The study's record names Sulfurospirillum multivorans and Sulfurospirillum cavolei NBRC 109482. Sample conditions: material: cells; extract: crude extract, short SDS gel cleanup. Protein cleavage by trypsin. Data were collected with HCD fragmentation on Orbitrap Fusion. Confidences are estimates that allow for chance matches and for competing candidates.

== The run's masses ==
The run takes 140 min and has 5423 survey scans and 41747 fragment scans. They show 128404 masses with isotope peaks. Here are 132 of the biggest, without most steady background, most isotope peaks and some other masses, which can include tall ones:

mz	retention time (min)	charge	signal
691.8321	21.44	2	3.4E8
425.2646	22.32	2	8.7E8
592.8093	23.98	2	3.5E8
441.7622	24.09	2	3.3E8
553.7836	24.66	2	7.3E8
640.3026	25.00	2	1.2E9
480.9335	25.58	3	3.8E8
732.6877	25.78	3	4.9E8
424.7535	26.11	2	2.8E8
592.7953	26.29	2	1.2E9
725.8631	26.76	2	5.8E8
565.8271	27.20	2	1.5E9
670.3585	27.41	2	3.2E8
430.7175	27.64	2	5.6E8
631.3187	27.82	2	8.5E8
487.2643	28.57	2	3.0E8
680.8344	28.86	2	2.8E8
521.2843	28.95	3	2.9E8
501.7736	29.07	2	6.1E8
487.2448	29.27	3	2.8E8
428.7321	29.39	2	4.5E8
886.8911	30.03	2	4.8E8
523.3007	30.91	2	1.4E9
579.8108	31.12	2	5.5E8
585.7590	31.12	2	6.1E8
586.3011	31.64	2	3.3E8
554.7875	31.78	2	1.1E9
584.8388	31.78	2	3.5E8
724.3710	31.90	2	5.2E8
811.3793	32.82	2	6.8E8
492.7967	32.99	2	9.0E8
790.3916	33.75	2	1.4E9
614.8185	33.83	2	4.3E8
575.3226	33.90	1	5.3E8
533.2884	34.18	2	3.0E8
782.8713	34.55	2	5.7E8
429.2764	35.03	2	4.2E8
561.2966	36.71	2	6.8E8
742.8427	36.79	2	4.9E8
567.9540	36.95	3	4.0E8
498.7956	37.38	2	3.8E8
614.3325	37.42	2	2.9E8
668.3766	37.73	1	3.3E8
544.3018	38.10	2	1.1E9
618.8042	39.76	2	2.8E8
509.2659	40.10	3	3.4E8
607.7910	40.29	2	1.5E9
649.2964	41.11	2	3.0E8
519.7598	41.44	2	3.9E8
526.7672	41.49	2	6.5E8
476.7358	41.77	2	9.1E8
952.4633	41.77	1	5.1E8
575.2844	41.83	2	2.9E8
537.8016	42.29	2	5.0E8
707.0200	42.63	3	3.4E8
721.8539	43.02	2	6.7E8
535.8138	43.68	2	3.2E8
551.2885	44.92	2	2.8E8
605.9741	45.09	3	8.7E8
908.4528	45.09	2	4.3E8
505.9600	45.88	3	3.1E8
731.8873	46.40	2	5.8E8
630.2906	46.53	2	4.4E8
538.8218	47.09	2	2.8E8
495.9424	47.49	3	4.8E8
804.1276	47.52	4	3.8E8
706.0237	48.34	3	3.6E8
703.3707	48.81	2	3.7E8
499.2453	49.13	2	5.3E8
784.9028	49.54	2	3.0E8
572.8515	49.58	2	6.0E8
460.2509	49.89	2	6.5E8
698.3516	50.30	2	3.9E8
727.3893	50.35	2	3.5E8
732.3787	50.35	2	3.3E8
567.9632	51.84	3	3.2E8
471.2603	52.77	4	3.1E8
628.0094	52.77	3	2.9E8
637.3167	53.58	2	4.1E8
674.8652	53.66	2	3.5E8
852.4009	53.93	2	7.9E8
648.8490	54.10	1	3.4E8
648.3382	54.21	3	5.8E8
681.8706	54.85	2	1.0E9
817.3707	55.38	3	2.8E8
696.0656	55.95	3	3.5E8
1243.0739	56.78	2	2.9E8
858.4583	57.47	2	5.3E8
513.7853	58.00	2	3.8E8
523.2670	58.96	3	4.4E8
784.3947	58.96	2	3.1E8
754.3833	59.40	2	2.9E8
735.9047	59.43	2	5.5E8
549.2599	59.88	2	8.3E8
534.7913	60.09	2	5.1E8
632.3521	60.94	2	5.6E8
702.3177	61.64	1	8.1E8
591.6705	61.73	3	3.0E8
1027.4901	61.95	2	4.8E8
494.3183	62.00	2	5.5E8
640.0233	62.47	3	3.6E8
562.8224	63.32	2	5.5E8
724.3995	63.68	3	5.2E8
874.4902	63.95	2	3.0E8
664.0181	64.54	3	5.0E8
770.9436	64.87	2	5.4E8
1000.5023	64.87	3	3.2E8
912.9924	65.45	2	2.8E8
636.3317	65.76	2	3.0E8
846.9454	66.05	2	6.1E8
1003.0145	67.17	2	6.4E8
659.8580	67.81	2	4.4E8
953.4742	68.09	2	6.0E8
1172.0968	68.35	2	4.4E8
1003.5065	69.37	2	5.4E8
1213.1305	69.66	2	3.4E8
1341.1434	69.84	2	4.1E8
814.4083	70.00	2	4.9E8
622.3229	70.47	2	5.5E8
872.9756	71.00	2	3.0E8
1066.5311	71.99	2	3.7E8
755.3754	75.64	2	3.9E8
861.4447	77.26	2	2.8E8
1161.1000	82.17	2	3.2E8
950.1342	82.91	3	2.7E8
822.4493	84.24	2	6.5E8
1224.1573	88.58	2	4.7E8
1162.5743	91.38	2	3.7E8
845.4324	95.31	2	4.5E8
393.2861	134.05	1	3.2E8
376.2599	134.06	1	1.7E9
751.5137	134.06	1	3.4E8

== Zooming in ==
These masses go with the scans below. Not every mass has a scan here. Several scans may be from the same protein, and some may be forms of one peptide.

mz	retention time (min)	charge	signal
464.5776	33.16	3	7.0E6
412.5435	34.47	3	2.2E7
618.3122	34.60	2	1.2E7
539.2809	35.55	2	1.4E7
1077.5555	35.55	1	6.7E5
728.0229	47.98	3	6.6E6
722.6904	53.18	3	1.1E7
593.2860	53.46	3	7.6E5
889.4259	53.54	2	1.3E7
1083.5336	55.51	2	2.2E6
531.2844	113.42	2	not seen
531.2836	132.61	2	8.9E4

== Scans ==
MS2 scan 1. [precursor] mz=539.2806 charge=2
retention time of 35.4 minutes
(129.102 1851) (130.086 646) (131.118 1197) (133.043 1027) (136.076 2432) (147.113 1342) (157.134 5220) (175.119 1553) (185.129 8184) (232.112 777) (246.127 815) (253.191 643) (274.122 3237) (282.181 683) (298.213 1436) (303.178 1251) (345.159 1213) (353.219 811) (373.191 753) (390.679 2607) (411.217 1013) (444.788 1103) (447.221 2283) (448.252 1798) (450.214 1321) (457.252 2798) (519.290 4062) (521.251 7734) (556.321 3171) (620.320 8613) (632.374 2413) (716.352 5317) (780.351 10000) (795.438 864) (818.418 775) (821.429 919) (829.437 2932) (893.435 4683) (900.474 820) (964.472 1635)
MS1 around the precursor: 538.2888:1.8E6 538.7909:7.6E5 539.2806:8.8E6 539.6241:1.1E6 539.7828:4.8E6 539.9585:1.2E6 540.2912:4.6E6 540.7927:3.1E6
Interpretation: LALC(+57.02)VAM(+15.99)GAR (very strong, 99%)
Marked peaks: imm C(cam) at 133.04, a2 at 157.13, y1 at 175.12, b2 at 185.13, internal-LC(+57.02)-CO at 246.13, internal-LC(+57.02) at 274.12, b3 at 298.21, y3 at 303.18, internal-ALC(+57.02) at 345.16, internal-LC(+57.02)V at 373.19, y7++ at 390.68, y8++ at 447.22, y4 at 450.21, y5-CH4SO at 457.25, y5 at 521.25, y6-CH4SO at 556.32, y6 at 620.32, y7-CH4SO at 716.35, y7 at 780.35, y8-CH4SO at 829.44, y8 at 893.44, y9-CH4SO at 900.47, y9 at 964.47

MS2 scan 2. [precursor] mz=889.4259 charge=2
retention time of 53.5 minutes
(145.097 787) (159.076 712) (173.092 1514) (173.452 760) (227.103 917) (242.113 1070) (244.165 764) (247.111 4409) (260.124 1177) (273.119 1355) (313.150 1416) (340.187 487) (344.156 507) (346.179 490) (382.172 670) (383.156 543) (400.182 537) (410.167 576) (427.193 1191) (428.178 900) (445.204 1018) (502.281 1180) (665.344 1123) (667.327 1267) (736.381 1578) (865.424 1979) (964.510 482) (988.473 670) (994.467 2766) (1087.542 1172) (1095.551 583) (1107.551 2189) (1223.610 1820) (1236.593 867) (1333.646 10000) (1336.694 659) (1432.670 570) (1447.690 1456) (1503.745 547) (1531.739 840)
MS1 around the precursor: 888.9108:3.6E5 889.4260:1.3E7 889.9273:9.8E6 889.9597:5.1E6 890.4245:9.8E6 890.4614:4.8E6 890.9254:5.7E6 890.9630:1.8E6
Interpretation: TASANPELEEAYRVPM (very strong, 99%)
Marked peaks: a2 at 145.10, internal-AS at 159.08, b2 at 173.09, internal-PE at 227.10, b3-H2O at 242.11, y2 at 247.11, b3 at 260.12, internal-SAN at 273.12, b4-H2O at 313.15, internal-PEL at 340.19, internal-ASAN at 344.16, y3 at 346.18, b5-H2O at 427.19, b5-NH3 at 428.18, b5 at 445.20, y4 at 502.28, y5 at 665.34, y11++ at 667.33, y6 at 736.38, y7 at 865.42, y8 at 994.47, y9 at 1107.55, y10 at 1236.59, y11 at 1333.65, b13 at 1432.67, y12 at 1447.69, a14 at 1503.75, b14 at 1531.74

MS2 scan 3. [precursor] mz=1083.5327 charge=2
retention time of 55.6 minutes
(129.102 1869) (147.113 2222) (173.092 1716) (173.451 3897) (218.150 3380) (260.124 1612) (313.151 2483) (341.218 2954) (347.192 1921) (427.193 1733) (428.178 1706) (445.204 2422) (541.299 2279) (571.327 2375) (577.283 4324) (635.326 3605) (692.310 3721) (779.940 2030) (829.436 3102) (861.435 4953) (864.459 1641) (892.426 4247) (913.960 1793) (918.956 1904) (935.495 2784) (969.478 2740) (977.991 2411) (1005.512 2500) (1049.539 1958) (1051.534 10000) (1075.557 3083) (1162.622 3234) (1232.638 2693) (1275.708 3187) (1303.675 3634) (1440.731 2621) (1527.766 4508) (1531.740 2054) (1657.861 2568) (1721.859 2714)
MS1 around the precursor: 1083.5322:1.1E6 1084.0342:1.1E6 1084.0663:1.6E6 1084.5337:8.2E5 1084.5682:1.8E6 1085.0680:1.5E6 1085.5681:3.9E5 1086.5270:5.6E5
Against scan 2, the neutral mass is about 388.21 Da heavier. Shared peaks include scan 2's b2, b3, b5 and b14. Shifted by that mass, divided by the ion's charge: scan 2's y2 to 635.33 (y5 here), y11 to 1721.86 (y14 here), y11++ to 861.44 (y14++ here).
Interpretation: TASANPELEEAYRVPM(+15.99)MLK (weak, 50%); alternatively TASANPELEEAYRVPMM(+15.99)LK (weak, 40%)
Positional isomers that this scan does not fully resolve.
Marked peaks under the best match: y1-H2O at 129.10, y1 at 147.11, b2 at 173.09, b3 at 260.12, b4-H2O at 313.15, b5-H2O at 427.19, b5-NH3 at 428.18, b5 at 445.20, y5-CH4SO at 571.33, y5 at 635.33, y14-CH4SO++ at 829.44, y14++ at 861.44, precursor-CH4SO++ at 1051.53, b14 at 1531.74, y14-CH4SO at 1657.86, y14 at 1721.86
Probable second peptide in the scan: LVQAEVSHANILSIDTEEAK, charge 2, m/z 1084.07; its peaks: y2 at 218.15, b3 at 341.22, y3 at 347.19, b5 at 541.30, y5 at 577.28, y6 at 692.31, b8 at 864.46, y8 at 892.43, b9 at 935.50, y9 at 1005.51, b10 at 1049.54, b11 at 1162.62, y11 at 1232.64, b12 at 1275.71, y12 at 1303.68, y13 at 1440.73, y14 at 1527.77

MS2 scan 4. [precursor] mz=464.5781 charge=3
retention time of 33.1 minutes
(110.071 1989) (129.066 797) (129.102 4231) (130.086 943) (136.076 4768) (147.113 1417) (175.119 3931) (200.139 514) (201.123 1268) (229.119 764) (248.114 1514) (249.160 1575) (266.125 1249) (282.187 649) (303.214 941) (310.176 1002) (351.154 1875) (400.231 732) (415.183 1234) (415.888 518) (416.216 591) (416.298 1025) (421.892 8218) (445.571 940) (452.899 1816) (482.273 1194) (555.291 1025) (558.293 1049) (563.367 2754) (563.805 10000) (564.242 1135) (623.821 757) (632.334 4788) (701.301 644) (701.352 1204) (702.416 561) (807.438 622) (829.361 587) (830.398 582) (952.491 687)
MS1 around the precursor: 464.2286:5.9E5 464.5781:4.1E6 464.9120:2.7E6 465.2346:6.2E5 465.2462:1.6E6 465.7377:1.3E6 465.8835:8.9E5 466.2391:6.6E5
Interpretation: GAHYREDFLKR (very strong, 99%)
Marked peaks: imm H at 110.07, b2 at 129.07, imm Y at 136.08, y1 at 175.12, y3-NH3++ at 200.14, b3-H2O at 248.11, b3 at 266.13, y4++ at 282.19, y2 at 303.21, b7++ at 415.18, y3 at 416.30, y9+++ at 421.89, y10+++ at 445.57, y7++ at 482.27, y8-NH3++ at 555.29, y4 at 563.37, y8++ at 563.81, internal-YRED at 564.24, y9-NH3++ at 623.82, y9++ at 632.33, y6 at 807.44, b7 at 829.36

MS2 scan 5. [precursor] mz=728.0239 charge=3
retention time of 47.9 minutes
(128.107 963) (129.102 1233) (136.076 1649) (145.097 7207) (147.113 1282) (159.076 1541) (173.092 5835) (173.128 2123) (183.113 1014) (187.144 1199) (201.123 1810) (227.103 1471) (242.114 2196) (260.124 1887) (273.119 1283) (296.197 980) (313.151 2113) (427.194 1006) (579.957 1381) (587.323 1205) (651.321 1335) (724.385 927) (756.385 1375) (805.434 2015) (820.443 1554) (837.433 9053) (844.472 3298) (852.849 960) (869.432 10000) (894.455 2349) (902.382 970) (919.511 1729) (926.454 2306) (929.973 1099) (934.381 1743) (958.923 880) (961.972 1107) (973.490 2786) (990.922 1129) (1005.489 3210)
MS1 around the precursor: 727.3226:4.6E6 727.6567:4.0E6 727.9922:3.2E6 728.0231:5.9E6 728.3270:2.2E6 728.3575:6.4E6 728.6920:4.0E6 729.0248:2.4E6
Compared with scan 2, this peptide measures about 404.21 Da heavier. Shared peaks include scan 2's b2 and b3. Shifted by that mass, divided by the ion's charge: that scan's y2 to 651.32 (y5 here), y11++ to 869.43 (y14++ here).
Interpretation: TASANPELEEAYRVPM(+15.99)M(+15.99)LK (strong, 90%)
Marked peaks: y1-H2O at 129.10, imm Y at 136.08, a2 at 145.10, y1 at 147.11, internal-AS at 159.08, b2 at 173.09, internal-PE at 227.10, b3-H2O at 242.11, b3 at 260.12, internal-SAN at 273.12, b4-H2O at 313.15, b5-H2O at 427.19, y5-CH4SO at 587.32, y5 at 651.32, y12-CH4SO++ at 724.39, y12++ at 756.39, y14-CH4SO++ at 837.43, y14++ at 869.43, y15-CH4SO++ at 894.46, y15++ at 926.45, y16-CH4SO++ at 929.97, y16++ at 961.97, y17-CH4SO++ at 973.49, y17++ at 1005.49

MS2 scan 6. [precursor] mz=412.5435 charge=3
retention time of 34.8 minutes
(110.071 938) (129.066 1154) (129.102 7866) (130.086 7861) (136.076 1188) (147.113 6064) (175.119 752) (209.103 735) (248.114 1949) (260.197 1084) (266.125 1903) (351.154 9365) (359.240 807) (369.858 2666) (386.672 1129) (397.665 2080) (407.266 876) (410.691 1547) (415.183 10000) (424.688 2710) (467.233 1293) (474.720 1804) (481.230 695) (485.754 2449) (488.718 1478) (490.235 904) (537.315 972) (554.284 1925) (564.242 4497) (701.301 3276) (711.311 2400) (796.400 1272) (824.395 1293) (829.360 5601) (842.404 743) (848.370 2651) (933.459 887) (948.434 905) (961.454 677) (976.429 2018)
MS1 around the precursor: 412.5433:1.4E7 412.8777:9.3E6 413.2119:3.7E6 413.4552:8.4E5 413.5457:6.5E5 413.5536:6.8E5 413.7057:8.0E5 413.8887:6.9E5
Relative to scan 4, the neutral mass is about 156.10 Da lighter. Shared peaks include scan 4's b2, b3, b7 and b7++. Shifted by that mass, divided by the ion's charge: scan 4's y2 to 147.11 (y1 here), y3 to 260.20 (y2 here), y4 to 407.27 (y3 here), y8++ to 485.75 (y7++ here), y9++ to 554.28 (y8++ here).
Interpretation: GAHYREDFLK (very strong, 99%)
Marked peaks: imm H at 110.07, b2 at 129.07, y1-H2O at 129.10, y1-NH3 at 130.09, imm Y at 136.08, y1 at 147.11, internal-AH at 209.10, b3-H2O at 248.11, y2 at 260.20, b3 at 266.13, y8+++ at 369.86, y3 at 407.27, b7++ at 415.18, y7++ at 485.75, b8++ at 488.72, y8++ at 554.28, internal-YRED at 564.24, b7 at 829.36, a8 at 948.43, b8 at 976.43

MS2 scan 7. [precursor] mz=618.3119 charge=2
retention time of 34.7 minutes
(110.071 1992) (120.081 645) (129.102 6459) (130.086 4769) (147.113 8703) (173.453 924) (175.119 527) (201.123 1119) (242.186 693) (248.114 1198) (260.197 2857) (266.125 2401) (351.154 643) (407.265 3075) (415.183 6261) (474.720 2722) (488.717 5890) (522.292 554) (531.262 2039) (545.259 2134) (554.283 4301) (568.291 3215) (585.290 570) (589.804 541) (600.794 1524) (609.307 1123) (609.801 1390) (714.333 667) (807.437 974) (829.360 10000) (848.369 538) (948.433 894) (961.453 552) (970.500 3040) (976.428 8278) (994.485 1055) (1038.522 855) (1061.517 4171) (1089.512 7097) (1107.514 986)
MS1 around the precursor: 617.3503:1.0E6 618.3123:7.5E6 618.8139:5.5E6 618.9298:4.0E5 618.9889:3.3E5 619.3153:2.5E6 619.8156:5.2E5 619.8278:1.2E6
The same neutral mass as scan 6, in a different charge state and at about the same time. Shared peaks include scan 6's b7, b7++, b8, b8++, y1, y2, y3 and y8++.
Interpretation: GAHYREDFLK (very strong, 99%)
Marked peaks: imm H at 110.07, imm F at 120.08, y1-H2O at 129.10, y1-NH3 at 130.09, y1 at 147.11, y2-H2O at 242.19, b3-H2O at 248.11, y2 at 260.20, b3 at 266.13, y3 at 407.27, b7++ at 415.18, b8++ at 488.72, y4 at 522.29, b9++ at 545.26, y8++ at 554.28, b5 at 585.29, y9++ at 589.80, precursor-H2O++ at 609.31, precursor-NH3++ at 609.80, b6 at 714.33, y6 at 807.44, b7 at 829.36, a8 at 948.43, y7 at 970.50, b8 at 976.43, a9 at 1061.52, b9 at 1089.51

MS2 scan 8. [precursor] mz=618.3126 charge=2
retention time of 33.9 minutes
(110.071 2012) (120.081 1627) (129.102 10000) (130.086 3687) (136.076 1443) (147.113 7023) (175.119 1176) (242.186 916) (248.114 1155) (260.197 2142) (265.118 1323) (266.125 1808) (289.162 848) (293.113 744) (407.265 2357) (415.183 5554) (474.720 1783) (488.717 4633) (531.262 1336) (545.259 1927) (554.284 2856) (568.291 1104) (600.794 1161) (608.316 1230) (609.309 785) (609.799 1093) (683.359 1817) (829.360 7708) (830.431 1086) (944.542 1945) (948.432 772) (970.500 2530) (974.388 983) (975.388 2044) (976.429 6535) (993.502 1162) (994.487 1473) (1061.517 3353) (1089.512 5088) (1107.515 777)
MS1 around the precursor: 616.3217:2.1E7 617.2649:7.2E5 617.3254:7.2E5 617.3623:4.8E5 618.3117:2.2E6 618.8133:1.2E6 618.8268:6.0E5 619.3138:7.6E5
Same precursor as scan 7. The peaks in common include that scan's b8++, b9, b9++, y1, y2, y3, y7 and y8++.
Interpretation: GAHYREDFLK (very strong, 99%)
Marked peaks: imm H at 110.07, imm F at 120.08, y1-H2O at 129.10, y1-NH3 at 130.09, imm Y at 136.08, y1 at 147.11, y2-H2O at 242.19, b3-H2O at 248.11, y2 at 260.20, b3 at 266.13, y3 at 407.27, b7++ at 415.18, b8++ at 488.72, b9++ at 545.26, y8++ at 554.28, precursor-H2O++ at 609.31, precursor-NH3++ at 609.80, b7 at 829.36, a8 at 948.43, y7 at 970.50, b8 at 976.43, a9 at 1061.52, b9 at 1089.51

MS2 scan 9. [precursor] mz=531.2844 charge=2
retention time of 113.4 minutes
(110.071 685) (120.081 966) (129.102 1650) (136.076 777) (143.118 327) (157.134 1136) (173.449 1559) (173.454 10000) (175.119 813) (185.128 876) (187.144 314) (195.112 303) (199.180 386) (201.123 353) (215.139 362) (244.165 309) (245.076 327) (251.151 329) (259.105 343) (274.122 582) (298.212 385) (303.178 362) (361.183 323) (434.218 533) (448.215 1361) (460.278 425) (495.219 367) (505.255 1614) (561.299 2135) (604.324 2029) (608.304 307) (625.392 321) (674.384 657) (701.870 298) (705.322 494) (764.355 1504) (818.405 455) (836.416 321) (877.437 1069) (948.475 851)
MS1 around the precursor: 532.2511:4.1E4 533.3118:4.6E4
Compared with scan 1, this peptide measures about 15.99 Da lighter. Shared peaks include scan 1's b2, b3, y1 and y3. Moved by the same mass: that scan's y4 to 434.22, y5 to 505.26, y6 to 604.32, y7 to 764.36, y8 to 877.44.
Interpretation: LALC(+57.02)VAMGAR (very strong, 99%)
Marked peaks: a2 at 157.13, y1 at 175.12, b2 at 185.13, b3 at 298.21, y3 at 303.18, y4 at 434.22, y5 at 505.26, y6 at 604.32, y7 at 764.36, y8 at 877.44, y9 at 948.48

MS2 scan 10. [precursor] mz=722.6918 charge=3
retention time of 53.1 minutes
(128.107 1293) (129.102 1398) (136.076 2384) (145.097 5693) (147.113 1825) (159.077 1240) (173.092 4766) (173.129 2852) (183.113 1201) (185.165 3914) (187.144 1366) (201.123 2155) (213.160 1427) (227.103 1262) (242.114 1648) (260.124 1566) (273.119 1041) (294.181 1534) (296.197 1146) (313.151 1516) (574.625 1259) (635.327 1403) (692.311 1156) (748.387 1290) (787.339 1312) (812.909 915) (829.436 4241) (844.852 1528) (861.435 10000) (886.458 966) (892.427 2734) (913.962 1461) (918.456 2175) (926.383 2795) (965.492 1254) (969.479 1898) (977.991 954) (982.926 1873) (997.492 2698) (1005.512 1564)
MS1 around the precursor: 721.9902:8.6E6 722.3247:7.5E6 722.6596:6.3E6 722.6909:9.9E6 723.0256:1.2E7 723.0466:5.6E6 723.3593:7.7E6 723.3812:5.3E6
Interpretation: TASANPELEEAYRVPMM(+15.99)LK (weak, 45%); alternatively TASANPELEEAYRVPM(+15.99)MLK (weak, 45%)
Positional isomers that this scan does not fully resolve.
Marked peaks under the best match: y1-H2O at 129.10, imm Y at 136.08, a2 at 145.10, y1 at 147.11, internal-AS at 159.08, b2 at 173.09, internal-PE at 227.10, b3-H2O at 242.11, b3 at 260.12, internal-SAN at 273.12, b4-H2O at 313.15, y5 at 635.33, y12++ at 748.39, y13++ at 812.91, y14-CH4SO++ at 829.44, y14++ at 861.44, y15-CH4SO++ at 886.46, y15++ at 918.46, y17-CH4SO++ at 965.49, y17++ at 997.49

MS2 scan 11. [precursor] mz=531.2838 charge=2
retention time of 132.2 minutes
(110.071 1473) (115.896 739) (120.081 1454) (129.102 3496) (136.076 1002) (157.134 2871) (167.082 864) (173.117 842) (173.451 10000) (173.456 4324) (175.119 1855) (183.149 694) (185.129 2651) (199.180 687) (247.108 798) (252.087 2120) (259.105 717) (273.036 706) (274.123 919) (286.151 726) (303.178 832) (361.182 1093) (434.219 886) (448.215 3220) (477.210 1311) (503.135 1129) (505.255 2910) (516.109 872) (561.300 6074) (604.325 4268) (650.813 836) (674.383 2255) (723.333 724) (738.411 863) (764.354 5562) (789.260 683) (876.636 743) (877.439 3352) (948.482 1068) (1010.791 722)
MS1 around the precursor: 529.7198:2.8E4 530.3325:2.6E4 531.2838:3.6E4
The same precursor as scan 9, but 19 min later. The peaks in common include that scan's y1, y3, y4, y5, y6, y7, y8 and y9.
Interpretation: LALC(+57.02)VAMGAR (very strong, 99%)
Marked peaks: a2 at 157.13, y1 at 175.12, b2 at 185.13, y3-NH3 at 286.15, y3 at 303.18, y4 at 434.22, y5 at 505.26, y6 at 604.33, y7 at 764.35, y8 at 877.44, y9 at 948.48

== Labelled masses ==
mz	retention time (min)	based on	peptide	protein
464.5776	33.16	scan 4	GAHYREDFLKR	frdA
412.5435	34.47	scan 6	GAHYREDFLK	frdA
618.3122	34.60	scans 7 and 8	GAHYREDFLK	frdA
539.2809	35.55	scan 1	LALC(+57.02)VAM(+15.99)GAR	frdA
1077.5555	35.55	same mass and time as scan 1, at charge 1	LALC(+57.02)VAM(+15.99)GAR	frdA
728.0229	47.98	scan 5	TASANPELEEAYRVPM(+15.99)M(+15.99)LK	frdA
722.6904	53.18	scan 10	TASANPELEEAYRVPMM(+15.99)LK (site uncertain)	frdA
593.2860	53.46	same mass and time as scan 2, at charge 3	TASANPELEEAYRVPM	frdA
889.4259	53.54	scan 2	TASANPELEEAYRVPM	frdA
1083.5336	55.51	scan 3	TASANPELEEAYRVPM(+15.99)MLK (site uncertain)	frdA
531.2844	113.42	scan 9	LALC(+57.02)VAMGAR	frdA
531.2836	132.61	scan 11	LALC(+57.02)VAMGAR	frdA

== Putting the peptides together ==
- Scans 1, 2, 3, 4, 5, 6, 7, 8, 9, 10 and 11: 5 peptides of Fumarate reductase flavoprotein subunit (frdA, A0AA86AJI6). These scans cover residues 515-543 and 550-560 of its 661 residues.